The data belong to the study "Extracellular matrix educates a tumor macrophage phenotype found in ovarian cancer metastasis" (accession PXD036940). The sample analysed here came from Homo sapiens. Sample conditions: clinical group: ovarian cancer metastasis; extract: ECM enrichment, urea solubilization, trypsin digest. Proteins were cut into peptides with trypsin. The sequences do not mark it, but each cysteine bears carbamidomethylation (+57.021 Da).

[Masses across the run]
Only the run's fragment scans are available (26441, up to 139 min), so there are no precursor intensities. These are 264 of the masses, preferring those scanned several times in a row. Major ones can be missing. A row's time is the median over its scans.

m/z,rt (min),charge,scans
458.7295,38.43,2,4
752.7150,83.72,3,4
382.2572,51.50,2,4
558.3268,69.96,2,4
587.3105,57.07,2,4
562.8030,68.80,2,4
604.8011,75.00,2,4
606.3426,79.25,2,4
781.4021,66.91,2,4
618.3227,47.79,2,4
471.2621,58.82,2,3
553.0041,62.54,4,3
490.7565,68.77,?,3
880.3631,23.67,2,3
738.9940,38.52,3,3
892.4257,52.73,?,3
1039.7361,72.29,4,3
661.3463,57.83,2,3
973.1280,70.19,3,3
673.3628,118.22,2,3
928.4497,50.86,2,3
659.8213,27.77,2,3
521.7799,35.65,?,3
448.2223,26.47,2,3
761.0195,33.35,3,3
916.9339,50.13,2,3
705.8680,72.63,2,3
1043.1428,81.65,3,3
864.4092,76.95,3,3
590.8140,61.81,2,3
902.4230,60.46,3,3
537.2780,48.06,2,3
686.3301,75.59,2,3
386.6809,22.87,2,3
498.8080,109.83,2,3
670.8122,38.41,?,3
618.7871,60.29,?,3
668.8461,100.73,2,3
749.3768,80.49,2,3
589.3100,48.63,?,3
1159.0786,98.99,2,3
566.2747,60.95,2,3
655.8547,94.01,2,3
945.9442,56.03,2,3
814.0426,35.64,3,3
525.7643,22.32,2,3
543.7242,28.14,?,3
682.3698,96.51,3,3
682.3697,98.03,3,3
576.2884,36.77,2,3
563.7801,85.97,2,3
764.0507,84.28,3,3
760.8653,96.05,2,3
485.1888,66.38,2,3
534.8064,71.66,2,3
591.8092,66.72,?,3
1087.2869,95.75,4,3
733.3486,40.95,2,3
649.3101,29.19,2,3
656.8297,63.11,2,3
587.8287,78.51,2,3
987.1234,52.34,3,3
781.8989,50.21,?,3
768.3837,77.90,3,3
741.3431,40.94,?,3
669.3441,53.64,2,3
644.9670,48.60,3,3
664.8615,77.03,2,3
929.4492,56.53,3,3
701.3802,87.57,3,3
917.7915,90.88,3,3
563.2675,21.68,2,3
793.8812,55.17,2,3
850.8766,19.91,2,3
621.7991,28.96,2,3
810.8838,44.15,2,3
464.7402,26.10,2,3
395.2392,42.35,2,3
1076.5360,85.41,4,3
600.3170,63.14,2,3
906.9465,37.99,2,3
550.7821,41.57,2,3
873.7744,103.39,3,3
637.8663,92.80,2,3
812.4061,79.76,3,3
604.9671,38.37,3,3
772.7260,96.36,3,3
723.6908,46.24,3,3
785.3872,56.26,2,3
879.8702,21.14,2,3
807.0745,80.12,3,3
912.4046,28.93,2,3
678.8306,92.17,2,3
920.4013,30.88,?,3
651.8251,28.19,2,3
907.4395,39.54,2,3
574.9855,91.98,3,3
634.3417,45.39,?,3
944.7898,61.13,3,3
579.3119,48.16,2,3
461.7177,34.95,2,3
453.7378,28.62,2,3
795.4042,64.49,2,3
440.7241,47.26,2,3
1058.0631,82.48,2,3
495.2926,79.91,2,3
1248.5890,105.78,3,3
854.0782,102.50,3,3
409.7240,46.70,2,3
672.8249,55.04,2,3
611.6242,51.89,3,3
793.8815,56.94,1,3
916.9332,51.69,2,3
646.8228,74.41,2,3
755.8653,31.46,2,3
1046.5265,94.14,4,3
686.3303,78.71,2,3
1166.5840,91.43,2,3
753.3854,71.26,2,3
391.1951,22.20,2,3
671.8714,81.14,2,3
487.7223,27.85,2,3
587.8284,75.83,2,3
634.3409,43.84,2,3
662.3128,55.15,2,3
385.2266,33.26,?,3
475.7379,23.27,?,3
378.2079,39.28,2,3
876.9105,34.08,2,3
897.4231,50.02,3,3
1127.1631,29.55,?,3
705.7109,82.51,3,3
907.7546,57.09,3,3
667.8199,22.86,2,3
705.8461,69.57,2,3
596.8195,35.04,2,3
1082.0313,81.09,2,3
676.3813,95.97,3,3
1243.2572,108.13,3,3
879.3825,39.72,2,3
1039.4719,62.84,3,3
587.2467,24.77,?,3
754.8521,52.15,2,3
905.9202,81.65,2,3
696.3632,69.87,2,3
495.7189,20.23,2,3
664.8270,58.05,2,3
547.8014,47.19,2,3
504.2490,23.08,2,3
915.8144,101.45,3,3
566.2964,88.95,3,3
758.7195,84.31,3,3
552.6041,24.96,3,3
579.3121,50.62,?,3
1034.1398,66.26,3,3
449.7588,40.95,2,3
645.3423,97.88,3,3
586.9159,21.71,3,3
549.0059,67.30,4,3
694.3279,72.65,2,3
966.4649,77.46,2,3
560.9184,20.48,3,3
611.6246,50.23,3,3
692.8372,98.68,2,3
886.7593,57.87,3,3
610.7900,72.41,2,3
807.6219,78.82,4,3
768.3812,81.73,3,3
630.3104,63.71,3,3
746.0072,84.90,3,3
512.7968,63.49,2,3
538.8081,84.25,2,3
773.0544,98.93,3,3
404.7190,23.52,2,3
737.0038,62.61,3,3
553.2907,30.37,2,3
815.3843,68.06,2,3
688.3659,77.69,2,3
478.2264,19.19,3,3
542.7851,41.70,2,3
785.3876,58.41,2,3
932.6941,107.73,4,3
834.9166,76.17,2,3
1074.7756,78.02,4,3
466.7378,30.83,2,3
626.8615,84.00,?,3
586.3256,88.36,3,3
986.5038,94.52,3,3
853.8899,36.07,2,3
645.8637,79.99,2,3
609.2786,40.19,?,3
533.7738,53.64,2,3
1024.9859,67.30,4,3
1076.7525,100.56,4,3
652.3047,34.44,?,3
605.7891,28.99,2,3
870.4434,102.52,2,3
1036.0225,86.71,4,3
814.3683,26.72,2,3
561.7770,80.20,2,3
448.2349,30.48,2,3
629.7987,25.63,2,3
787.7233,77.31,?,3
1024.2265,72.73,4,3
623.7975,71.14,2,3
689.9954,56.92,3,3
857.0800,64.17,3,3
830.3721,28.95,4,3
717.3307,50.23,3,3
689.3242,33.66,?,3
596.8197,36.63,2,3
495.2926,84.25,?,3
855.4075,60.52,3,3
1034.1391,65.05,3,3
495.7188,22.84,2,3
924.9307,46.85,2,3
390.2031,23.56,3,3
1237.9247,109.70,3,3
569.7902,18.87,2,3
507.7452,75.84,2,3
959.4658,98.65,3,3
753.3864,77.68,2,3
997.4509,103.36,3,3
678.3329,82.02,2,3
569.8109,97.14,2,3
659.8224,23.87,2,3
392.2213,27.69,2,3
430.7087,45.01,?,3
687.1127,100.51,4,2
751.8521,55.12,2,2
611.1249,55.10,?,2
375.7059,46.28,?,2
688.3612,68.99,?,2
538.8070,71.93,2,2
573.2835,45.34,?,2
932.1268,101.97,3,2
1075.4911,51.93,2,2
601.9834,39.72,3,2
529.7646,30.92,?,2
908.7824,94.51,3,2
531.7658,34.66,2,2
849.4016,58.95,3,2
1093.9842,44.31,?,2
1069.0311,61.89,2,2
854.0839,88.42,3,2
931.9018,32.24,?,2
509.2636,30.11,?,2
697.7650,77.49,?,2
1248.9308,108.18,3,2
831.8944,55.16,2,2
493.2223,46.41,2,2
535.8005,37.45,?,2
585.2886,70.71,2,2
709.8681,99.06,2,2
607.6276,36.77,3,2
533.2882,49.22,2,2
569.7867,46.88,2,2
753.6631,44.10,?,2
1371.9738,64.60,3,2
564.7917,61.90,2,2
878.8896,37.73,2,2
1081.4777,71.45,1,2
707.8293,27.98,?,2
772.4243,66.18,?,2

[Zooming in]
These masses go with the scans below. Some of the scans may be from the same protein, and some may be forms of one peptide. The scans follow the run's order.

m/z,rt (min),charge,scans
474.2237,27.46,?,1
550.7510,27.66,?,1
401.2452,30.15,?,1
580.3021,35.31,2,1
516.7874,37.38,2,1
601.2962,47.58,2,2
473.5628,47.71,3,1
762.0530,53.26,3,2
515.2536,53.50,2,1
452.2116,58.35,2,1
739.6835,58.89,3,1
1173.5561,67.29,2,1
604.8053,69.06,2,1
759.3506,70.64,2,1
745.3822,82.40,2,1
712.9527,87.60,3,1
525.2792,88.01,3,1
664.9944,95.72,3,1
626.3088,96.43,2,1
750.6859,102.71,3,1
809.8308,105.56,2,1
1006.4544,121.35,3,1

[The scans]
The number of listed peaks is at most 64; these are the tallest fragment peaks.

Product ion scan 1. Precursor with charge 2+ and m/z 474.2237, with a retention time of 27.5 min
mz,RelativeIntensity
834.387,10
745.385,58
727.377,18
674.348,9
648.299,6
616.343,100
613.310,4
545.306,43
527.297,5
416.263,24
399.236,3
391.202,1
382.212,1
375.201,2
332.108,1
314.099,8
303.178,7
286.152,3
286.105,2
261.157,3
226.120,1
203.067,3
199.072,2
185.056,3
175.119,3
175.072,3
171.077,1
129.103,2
Sequence: DSEAELQR - 0.99
From: Septin-7 (SEPTIN7, Q16181)
Identified fragments:
a2	175.072
y1	175.119
b2-H2O	185.056
b2	203.067
y2-NH3	286.152
y2	303.178
b3-H2O	314.099
b3	332.108
y3-NH3	399.236
y3	416.263
y4-H2O	527.297
y4	545.306
y5	616.343
y6-H2O	727.377
y6	745.385

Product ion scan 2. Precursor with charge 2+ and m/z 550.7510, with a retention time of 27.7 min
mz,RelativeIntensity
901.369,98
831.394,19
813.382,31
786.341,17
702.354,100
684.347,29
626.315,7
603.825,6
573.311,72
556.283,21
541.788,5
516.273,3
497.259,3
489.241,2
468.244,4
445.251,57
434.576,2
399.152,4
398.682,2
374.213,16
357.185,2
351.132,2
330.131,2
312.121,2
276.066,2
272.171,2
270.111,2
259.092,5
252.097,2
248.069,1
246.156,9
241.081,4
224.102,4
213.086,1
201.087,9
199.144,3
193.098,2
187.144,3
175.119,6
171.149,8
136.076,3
Sequence: [-17.0265]-QSAEEQAQAR - 0.99
From: Plectin (PLEC, Q15149)
Identified fragments:
y1	175.119
internal AE	201.087
internal EE-H2O	241.081
y2	246.156
b3-H2O	252.097
internal EE	259.092
b3	270.111
internal AEE-H2O	312.121
internal AEE	330.131
y3-NH3	357.185
y3	374.213
b4	399.152
y4	445.251
y5-NH3	556.283
y5	573.311
y6-H2O	684.347
y6	702.354
y7-H2O	813.382
y7	831.394

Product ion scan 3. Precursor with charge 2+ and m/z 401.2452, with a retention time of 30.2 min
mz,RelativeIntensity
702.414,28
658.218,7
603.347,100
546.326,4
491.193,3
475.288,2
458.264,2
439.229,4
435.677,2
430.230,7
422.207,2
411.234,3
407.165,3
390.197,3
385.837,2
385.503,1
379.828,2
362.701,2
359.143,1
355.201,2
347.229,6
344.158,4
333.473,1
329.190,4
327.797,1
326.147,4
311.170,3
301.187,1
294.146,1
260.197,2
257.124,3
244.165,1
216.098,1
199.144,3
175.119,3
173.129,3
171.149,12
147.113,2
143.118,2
Sequence: VVGAQSLK - 0.99
From: 6-phosphogluconate dehydrogenase, decarboxylating (PGD, P52209)
Identified fragments:
y1	147.113
a2	171.149
b2	199.144
internal QS	216.098
internal GAQ	257.124
y2	260.197
internal GAQS	344.158
y3	347.229
y4-NH3	458.264
y4	475.288
y5	546.326
y6	603.347
y7	702.414

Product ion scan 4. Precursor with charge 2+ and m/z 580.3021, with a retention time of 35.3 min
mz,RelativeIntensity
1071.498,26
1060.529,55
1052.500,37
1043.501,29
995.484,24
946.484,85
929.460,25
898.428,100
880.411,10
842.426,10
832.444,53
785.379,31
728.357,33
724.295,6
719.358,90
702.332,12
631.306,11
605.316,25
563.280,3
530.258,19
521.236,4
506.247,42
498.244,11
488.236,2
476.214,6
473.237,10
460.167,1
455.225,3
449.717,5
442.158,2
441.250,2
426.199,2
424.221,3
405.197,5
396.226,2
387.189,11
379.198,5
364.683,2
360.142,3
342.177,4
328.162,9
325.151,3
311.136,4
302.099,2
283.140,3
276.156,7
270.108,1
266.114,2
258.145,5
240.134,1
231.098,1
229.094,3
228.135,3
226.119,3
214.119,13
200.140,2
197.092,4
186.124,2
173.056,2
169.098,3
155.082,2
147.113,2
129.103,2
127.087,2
Sequence: VNNLNVTEEK - 0.99
From: Superoxide dismutase [Mn], mitochondrial (SOD2, P04179)
Identified fragments:
y1-H2O	129.103
y1	147.113
a2	186.124
b2-NH3	197.092
internal NL-CO	200.140
b2	214.119
internal NL	228.135
internal NN	229.094
internal TE	231.098
y2-H2O	258.145
y2	276.156
b3-NH3	311.136
b3	328.162
internal NNL	342.177
internal TEE	360.142
y3-H2O	387.189
y3	405.197
b4-NH3	424.221
b4	441.250
y4-H2O	488.236
y4	506.247
y5	605.316
y6-NH3	702.332
y6	719.358
y7	832.444
y8-NH3	929.460
y8	946.484
b9-H2O	995.484
y9-NH3	1043.501
y9	1060.529

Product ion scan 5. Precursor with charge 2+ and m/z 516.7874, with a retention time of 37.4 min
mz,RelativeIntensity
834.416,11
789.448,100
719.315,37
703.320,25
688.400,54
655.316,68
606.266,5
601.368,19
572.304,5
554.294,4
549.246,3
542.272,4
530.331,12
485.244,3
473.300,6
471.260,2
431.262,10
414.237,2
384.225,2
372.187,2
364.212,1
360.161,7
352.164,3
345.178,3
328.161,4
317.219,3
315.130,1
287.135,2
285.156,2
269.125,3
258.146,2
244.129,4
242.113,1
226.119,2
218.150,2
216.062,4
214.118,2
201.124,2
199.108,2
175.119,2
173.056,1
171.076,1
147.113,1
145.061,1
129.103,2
Sequence: SGVTSAVNVAK - 0.99
From: Perilipin-4 (PLIN4, Q96Q06)
Identified fragments:
y1-H2O	129.103
b2	145.061
y1	147.113
y2-NH3	201.124
internal VN	214.118
y2	218.150
b3-H2O	226.119
b3	244.129
internal GVT	258.146
internal AVN	285.156
y3	317.219
b4	345.178
internal SAVN	372.187
internal AVNV	384.225
y4-NH3	414.237
y4	431.262
y5	530.331
y6	601.368
y7	688.400
y8	789.448

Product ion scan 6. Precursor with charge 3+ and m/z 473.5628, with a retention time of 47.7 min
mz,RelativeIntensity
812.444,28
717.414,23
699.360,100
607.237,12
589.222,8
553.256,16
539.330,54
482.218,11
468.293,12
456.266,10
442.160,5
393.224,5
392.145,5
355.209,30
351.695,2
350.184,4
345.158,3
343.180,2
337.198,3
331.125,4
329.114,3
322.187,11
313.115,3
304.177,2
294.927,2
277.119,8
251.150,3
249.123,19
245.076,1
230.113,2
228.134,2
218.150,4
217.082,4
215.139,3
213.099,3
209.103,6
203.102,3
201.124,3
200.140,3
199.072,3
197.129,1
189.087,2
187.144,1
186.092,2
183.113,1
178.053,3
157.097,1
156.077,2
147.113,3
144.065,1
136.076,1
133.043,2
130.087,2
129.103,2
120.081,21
Sequence: FEDTNLCAIHAK - 0.99
From: Histone H3.3 (H3-3A, P84243) (or a close relative)
Identified fragments:
Imm-F	120.081
y1-H2O	129.103
y1-NH3	130.087
Imm-C(cam)	133.043
y1	147.113
internal DT-CO	189.087
internal DT-H2O	199.072
y2-H2O	200.140
y2-NH3	201.124
internal HA	209.103
internal DT	217.082
y2	218.150
internal NL	228.134
internal ED	245.076
a2	249.123
internal IH	251.150
b2	277.119
internal DTN-H2O	313.115
internal AIH	322.187
internal DTN	331.125
y3-H2O	337.198
internal LCA	345.158
y6++	350.184
y3	355.209
b3	392.145
internal AIHA	393.224
y4	468.293
internal CAIH	482.218
y5	539.330
b5-H2O	589.222
b5	607.237
y6	699.360
y7	812.444

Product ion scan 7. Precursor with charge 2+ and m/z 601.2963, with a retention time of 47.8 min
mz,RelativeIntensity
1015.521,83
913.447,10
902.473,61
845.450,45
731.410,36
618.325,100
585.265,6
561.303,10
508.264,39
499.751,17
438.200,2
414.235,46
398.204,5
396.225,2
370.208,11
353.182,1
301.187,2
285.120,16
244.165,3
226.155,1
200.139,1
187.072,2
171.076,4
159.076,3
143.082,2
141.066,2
Sequence: GEP[+15.9949]GNIGFP[+15.9949]GPK - 0.90
From: Collagen alpha-2(I) chain (COL1A2, P08123)
Identified fragments:
internal P[+15.9949]G-CO	143.082
a2	159.076
internal P[+15.9949]G	171.076
b2	187.072
y2-H2O	226.155
y2	244.165
internal P[+15.9949]GN	285.120
y3	301.187
y4-H2O	396.225
internal P[+15.9949]GNI	398.204
y4	414.235
y10-NH3++	499.751
y10++	508.264
y5	561.303
y6	618.325
y7	731.410
y8	845.450
y9	902.473
y10	1015.521

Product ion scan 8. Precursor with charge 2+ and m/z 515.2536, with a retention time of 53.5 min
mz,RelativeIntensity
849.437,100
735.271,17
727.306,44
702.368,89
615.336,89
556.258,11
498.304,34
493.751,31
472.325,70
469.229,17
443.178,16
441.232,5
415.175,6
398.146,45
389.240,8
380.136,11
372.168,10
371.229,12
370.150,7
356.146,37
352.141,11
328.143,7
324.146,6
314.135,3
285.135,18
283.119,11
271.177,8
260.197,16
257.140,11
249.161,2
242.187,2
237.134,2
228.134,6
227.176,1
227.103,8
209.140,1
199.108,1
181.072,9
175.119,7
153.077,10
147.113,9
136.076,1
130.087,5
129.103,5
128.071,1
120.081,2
Sequence: [+43.0058]-HFSPEELK - 0.90
From: Alpha-crystallin B chain (CRYAB, P02511)
Identified fragments:
Imm-F	120.081
y1-H2O	129.103
y1-NH3	130.087
y1	147.113
a1	153.077
b1	181.072
internal PE-CO	199.108
internal PE	227.103
y2-H2O	242.187
y2	260.197
internal SPE	314.135
b2	328.143
internal PEE	356.146
y3-H2O	371.229
y3	389.240
b3	415.175
internal SPEE	443.178
internal PEEL	469.229
y5	615.336
y6	702.368
y7	849.437

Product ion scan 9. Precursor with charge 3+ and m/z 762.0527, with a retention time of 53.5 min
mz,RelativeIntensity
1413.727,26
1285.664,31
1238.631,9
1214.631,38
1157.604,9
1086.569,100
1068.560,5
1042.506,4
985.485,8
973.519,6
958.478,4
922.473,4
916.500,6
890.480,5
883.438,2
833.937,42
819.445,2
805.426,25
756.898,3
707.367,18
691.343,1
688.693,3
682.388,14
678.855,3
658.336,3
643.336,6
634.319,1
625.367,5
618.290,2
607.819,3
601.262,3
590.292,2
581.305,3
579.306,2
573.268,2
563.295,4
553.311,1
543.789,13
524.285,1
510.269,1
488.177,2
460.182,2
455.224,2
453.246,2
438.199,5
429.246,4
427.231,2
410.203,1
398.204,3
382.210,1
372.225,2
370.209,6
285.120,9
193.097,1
Sequence: GYP[+15.9949]GNIGPVGAAGAP[+15.9949]GPHGPVGPAGK - 0.70
From: Collagen alpha-2(I) chain (COL1A2, P08123), if the peptide is right
Identified fragments:
a2	193.097
internal P[+15.9949]GN	285.120
y4	372.225
internal NIGP	382.210
internal P[+15.9949]GNI	398.204
y5	429.246
internal PVGAAG	453.246
internal P[+15.9949]GNIG	455.224
b5-NH3	488.177
y12++	543.789
y13++	579.306
a6	590.292
b6-NH3	601.262
y14++	607.819
b6	618.290
y7	625.367
y15++	643.336
y16++	678.855
y8	682.388
y24+++	688.693
y17++	707.367
y18++	756.898
y19++	805.426
y9	819.445
y20++	833.937
y21++	890.480
y10	916.500
y11	973.519
y12	1086.569
y13	1157.604
y14	1214.631
y15	1285.664
y17	1413.727

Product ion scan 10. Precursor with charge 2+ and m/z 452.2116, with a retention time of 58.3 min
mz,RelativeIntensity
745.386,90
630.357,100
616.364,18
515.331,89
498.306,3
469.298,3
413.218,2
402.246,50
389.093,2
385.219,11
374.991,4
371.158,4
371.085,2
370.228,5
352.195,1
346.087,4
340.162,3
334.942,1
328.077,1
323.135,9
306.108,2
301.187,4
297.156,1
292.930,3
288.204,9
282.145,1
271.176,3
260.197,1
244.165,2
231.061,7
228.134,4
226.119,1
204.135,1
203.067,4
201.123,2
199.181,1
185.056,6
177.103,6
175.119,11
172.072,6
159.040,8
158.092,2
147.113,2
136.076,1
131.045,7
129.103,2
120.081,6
Sequence: [+43.0058]-DDDLNLR - 0.90
From: Collagen alpha-2(VI) chain (COL6A2, P12110)
Identified fragments:
a1	131.045
y1-NH3	158.092
b1	159.040
y1	175.119
internal DD-CO	203.067
internal LN	228.134
internal DD	231.061
y2-NH3	271.176
y2	288.204
b3-H2O	371.085
y3-NH3	385.219
b3	389.093
y3	402.246
y4-NH3	498.306
y4	515.331
y5	630.357
y6	745.386

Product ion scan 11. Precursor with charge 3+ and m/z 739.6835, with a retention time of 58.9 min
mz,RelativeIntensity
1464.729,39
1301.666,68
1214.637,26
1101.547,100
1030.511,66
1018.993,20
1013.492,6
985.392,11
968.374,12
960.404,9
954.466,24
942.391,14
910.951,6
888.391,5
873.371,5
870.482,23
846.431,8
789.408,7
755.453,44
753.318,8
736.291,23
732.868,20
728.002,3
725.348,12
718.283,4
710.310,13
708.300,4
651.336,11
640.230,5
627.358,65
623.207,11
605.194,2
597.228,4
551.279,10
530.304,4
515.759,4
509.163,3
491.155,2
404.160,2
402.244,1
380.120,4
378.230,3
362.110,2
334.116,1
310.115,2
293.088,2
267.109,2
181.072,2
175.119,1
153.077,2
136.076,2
Sequence: [+43.0058]-HESENLYSIACDKPQQVR - 0.85
From: Collagen alpha-2(VI) chain (COL6A2, P12110)
Identified fragments:
Imm-Y	136.076
a1	153.077
y1	175.119
b1	181.072
b2	310.115
y6++	378.230
y3	402.244
internal CDK	404.160
y8++	515.759
y4	530.304
y9++	551.279
b5-NH3	623.207
y5	627.358
b5	640.230
y11++	651.336
y12++	732.868
b6-NH3	736.291
b6	753.318
y6	755.453
y13++	789.408
y14++	846.431
y7	870.482
y15++	910.951
y16++	954.466
y8-NH3	1013.492
y17++	1018.993
y8	1030.511
y9	1101.547
y10	1214.637
y11	1301.666
y12	1464.729

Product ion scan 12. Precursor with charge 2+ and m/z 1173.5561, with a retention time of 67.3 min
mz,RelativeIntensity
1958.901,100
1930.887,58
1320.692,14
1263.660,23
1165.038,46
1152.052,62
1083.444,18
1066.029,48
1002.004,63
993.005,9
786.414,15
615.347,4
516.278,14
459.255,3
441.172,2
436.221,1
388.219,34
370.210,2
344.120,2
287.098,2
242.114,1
Sequence: unknown

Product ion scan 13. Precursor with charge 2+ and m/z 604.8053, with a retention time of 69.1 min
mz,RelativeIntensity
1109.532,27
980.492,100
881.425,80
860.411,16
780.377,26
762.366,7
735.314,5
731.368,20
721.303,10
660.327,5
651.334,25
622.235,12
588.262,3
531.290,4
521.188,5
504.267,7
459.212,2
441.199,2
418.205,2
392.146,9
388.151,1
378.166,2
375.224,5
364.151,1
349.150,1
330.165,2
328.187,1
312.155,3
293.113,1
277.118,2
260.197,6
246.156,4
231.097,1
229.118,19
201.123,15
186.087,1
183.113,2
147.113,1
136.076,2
Sequence: VEVTEFEDIK - 0.99
From: Protein SET (SET, Q01105) (or a close relative)
Identified fragments:
y1	147.113
a2	201.123
b2	229.118
internal TE	231.097
y2	260.197
internal EF	277.118
internal EVT-H2O	312.155
b3	328.187
internal EVT	330.165
y3	375.224
internal TEF	378.166
internal FED	392.146
internal EVTE	459.212
y4	504.267
internal EFED	521.188
y5	651.334
y6-H2O	762.366
y6	780.377
y7	881.425
y8	980.492
y9	1109.532

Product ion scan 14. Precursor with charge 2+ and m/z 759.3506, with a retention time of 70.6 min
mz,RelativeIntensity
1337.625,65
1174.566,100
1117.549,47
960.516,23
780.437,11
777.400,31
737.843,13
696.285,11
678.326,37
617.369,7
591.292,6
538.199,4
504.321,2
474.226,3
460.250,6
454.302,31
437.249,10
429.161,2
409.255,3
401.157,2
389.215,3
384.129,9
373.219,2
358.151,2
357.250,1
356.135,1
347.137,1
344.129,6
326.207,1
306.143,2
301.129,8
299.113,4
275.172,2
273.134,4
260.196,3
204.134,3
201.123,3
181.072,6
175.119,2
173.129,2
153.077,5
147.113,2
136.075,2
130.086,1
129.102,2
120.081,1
Sequence: [+43.0058]-HYGPGWVSMANAGK - 0.90
From: Peptidyl-prolyl cis-trans isomerase B (PPIB, P23284)
Identified fragments:
y1-H2O	129.102
y1-NH3	130.086
Imm-Y	136.075
y1	147.113
a1	153.077
b1	181.072
y2	204.134
y3	275.172
y4	389.215
b3	401.157
y5	460.250
y6	591.292
y7	678.326
y8	777.400
y11	1117.549
y12	1174.566
y13	1337.625

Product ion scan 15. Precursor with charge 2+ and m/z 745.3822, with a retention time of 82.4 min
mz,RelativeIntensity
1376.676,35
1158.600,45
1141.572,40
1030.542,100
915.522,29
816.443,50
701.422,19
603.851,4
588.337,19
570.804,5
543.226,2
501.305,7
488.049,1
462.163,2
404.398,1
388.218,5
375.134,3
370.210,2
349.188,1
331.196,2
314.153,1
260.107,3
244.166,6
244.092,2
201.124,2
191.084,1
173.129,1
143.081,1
Sequence: ISMQDVDLSLGSPK - 0.99
From: Neuroblast differentiation-associated protein AHNAK (AHNAK, Q09666)
Identified fragments:
a2	173.129
b2	201.124
internal QD	244.092
y2	244.166
internal MQ	260.107
b3-H2O	314.153
y3	331.196
y4-H2O	370.210
internal MQD	375.134
y4	388.218
internal SMQD	462.163
y5	501.305
y11-H2O++	570.804
y6	588.337
y7	701.422
y8	816.443
y9	915.522
y10	1030.542
y11	1158.600
y13	1376.676

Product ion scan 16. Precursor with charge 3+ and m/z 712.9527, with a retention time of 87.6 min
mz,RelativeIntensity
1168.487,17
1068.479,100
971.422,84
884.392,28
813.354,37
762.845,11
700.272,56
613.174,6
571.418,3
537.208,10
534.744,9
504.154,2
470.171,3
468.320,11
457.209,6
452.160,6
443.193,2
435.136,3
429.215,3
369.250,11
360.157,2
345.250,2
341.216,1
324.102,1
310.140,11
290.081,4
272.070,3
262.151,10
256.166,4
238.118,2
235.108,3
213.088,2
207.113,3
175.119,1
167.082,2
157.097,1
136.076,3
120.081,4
Sequence: ECYCPPDFPSALYCDSR - 0.99
From: Prolargin (PRELP, P51888)
Identified fragments:
Imm-F	120.081
Imm-Y	136.076
y1	175.119
internal PD	213.088
y2	262.151
b2-H2O	272.070
b2	290.081
internal PPD	310.140
internal CY	324.102
internal PDF	360.157
b3-H2O	435.136
internal PPDF	457.209
internal CPPD	470.171
y9++	534.744
y4	537.208
b4	613.174
y5	700.272
y13++	762.845
y6	813.354
y7	884.392
y8	971.422
y9	1068.479

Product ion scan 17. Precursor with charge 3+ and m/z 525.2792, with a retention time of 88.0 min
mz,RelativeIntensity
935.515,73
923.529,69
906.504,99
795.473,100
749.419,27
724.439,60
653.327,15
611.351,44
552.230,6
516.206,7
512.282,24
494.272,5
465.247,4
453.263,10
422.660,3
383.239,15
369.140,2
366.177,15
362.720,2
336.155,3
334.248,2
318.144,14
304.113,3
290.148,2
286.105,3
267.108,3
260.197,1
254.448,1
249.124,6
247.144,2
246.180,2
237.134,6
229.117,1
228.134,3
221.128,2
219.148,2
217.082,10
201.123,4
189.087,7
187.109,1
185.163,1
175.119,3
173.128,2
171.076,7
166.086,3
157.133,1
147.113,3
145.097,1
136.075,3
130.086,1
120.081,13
Sequence: TN[+0.9840]STFVQALVEHVK - 0.98
From: Prosaposin (PSAP, P07602)
Identified fragments:
Imm-F	120.081
y1-NH3	130.086
y1	147.113
a2	189.087
internal VE-CO	201.123
b2	217.082
internal FV-CO	219.148
internal TF-CO	221.128
internal VQ	228.134
internal VE	229.117
internal HV	237.134
y2	246.180
internal FV	247.144
internal TF	249.124
internal EH	267.108
b3-H2O	286.105
b3	304.113
internal STF-H2O	318.144
internal STF	336.155
y6++	362.720
internal VEH	366.177
y3	383.239
y8-H2O++	453.263
internal VEHV	465.247
y4-H2O	494.272
y4	512.282
b5	552.230
y5	611.351
y6	724.439
y7	795.473
y8-NH3	906.504
y8	923.529

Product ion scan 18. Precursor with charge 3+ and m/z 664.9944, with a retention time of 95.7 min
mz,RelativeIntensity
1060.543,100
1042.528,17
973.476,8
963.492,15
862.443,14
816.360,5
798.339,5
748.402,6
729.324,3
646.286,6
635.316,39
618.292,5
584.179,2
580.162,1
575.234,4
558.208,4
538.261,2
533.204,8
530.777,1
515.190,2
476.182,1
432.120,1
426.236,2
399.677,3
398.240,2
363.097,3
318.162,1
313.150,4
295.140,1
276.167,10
Sequence: CSDLGLTSVPTNIPFDTR - 0.99
From: Asporin (ASPN, Q9BXN1)
Identified fragments:
y2	276.167
internal PTN-H2O	295.140
internal PTN	313.150
y5++	318.162
b3	363.097
internal PTNI	426.236
b4	476.182
b5-H2O	515.190
y9++	530.777
b5	533.204
y4	538.261
y5-NH3	618.292
y5	635.316
b6	646.286
b7-H2O	729.324
y6	748.402
b8-H2O	816.360
y7	862.443
y8	963.492
y9-H2O	1042.528
y9	1060.543

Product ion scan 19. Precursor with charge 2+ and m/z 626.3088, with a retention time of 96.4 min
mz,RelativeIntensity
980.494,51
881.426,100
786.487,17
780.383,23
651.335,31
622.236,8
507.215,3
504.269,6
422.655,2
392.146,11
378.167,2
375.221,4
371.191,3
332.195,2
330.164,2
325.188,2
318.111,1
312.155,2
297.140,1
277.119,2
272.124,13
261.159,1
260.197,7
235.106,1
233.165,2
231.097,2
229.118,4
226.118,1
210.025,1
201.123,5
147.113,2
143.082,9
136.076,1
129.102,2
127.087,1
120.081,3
Against scan 13, the neutral mass is about 43.01 Da heavier. The peaks in common include scan 13's y1, y2, y3, y4, y5, y6, y7 and y8. Moved by the same mass: scan 13's b2 to 272.124, b3 to 371.191.
Sequence: [+43.0058]-VEVTEFEDIK - 0.80
From: Protein SET (SET, Q01105) (or a close relative), if the peptide is right
Identified fragments:
Imm-F	120.081
y1-H2O	129.102
b1	143.082
y1	147.113
internal VT	201.123
internal EV	229.118
internal TE	231.097
y2	260.197
b2	272.124
internal EF	277.119
internal EVT-H2O	312.155
internal EVT	330.164
b3	371.191
y3	375.221
internal TEF	378.167
internal FED	392.146
y4	504.269
y5	651.335
y6	780.383
y7	881.426
y8	980.494

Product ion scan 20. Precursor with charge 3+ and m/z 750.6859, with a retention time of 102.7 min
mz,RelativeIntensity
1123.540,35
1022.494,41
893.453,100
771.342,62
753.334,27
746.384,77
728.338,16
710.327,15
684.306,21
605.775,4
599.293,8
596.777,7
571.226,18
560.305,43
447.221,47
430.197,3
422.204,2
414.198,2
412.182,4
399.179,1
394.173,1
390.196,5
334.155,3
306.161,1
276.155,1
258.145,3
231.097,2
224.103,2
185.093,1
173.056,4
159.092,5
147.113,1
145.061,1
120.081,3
Sequence: [+43.0058]-EGFGHLSPTGTTEFWLGNEK - 0.85
From: Fibrinogen gamma chain (FGG, P02679)
Identified fragments:
Imm-F	120.081
a1	145.061
y1	147.113
Imm-W	159.092
b1	173.056
internal SP	185.093
internal TE	231.097
y2-H2O	258.145
y2	276.155
internal FW-CO	306.161
internal FW	334.155
y3	390.196
internal GFGH	399.179
internal LGNE	414.198
y4-NH3	430.197
y4	447.221
y5	560.305
b5	571.226
b12-H2O++	605.775
b6	684.306
y6	746.384
b7-H2O	753.334
b7	771.342
y7	893.453
y8	1022.494
y9	1123.540

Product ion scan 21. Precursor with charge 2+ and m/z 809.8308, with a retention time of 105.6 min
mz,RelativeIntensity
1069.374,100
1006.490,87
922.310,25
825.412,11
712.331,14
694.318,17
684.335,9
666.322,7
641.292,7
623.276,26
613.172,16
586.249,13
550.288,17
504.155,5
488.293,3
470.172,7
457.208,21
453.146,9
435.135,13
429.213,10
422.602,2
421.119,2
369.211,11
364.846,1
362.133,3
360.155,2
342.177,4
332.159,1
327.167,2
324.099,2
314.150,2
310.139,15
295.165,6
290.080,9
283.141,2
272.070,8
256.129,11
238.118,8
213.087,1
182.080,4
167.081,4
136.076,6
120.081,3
Compared with scan 16, the neutral mass is about 518.19 Da lighter. Shared peaks include that scan's b2 and b4. Shifted by that mass: that scan's y5 to 182.080 (y1 here), y6 to 295.165 (y2 here), y9 to 550.288 (y5 here).
Sequence: ECYCPPDFPSALY - 0.99
From: Prolargin (PRELP, P51888)
Identified fragments:
Imm-F	120.081
Imm-Y	136.076
y1	182.080
internal PD	213.087
internal PSA-H2O	238.118
internal PSA	256.129
b2-H2O	272.070
b2	290.080
y2	295.165
internal PPD	310.139
internal FPS-H2O	314.150
internal CY	324.099
internal FPS	332.159
internal PDF	360.155
internal PSAL	369.211
b3-H2O	435.135
b3	453.146
internal PPDF	457.208
internal CPPD	470.172
y5	550.288
b4	613.172
internal PPDFPS	641.292
b7	922.310
y9	1006.490
b8	1069.374

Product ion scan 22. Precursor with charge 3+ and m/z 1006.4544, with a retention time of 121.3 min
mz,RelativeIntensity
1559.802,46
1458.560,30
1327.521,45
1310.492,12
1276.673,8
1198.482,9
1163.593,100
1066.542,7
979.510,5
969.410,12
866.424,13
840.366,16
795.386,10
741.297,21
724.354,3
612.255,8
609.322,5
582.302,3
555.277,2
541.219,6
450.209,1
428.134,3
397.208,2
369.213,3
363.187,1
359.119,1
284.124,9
Sequence: [+43.0058]-SHCIAEVENDEMPADLPSLAADFVESK - 0.90
From: Albumin (ALB, P02768)
Identified fragments:
internal PAD	284.124
internal END	359.119
y3	363.187
internal PSLA	369.213
internal PADL	397.208
b3	428.134
b4	541.219
internal PSLAAD	555.277
y11++	582.302
y5	609.322
b5	612.255
y6	724.354
b6	741.297
y7	795.386
b7	840.366
y8	866.424
b8	969.410
y9	979.510
y10	1066.542
y11	1163.593
b10	1198.482
y12	1276.673
b11-NH3	1310.492
b11	1327.521
b12	1458.560
y15	1559.802

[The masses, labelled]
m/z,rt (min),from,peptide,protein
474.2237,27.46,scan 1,DSEAELQR,SEPTIN7
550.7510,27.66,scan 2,[-17.0265]-QSAEEQAQAR,PLEC
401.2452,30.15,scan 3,VVGAQSLK,PGD
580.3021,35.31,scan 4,VNNLNVTEEK,SOD2
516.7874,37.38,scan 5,SGVTSAVNVAK,PLIN4
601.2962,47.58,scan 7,GEP[+15.9949]GNIGFP[+15.9949]GPK,COL1A2
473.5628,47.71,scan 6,FEDTNLCAIHAK,H3-3A (or a close relative)
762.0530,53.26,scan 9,GYP[+15.9949]GNIGPVGAAGAP[+15.9949]GPHGPVGPAGK (uncertain),"COL1A2, if the peptide is right"
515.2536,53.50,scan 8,[+43.0058]-HFSPEELK,CRYAB
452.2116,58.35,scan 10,[+43.0058]-DDDLNLR,COL6A2
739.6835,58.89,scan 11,[+43.0058]-HESENLYSIACDKPQQVR,COL6A2
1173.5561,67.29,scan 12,not assigned,-
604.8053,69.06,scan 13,VEVTEFEDIK,SET (or a close relative)
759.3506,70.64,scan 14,[+43.0058]-HYGPGWVSMANAGK,PPIB
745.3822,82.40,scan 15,ISMQDVDLSLGSPK,AHNAK
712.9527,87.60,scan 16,ECYCPPDFPSALYCDSR,PRELP
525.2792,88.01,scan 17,TN[+0.9840]STFVQALVEHVK,PSAP
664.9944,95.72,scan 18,CSDLGLTSVPTNIPFDTR,ASPN
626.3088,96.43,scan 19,[+43.0058]-VEVTEFEDIK (uncertain),"SET (or a close relative), if the peptide is right"
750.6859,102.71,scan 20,[+43.0058]-EGFGHLSPTGTTEFWLGNEK,FGG
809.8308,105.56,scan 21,ECYCPPDFPSALY,PRELP
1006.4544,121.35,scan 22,[+43.0058]-SHCIAEVENDEMPADLPSLAADFVESK,ALB

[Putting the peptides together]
- Scans 10 and 11: 2 peptides of Collagen alpha-2(VI) chain (COL6A2, P12110). These scans cover residues 739-745 and 767-784 of its 1019 residues.
- Scans 16 and 21: 2 peptides of Prolargin (PRELP, P51888). These scans cover residues 76-92 of its 382 residues.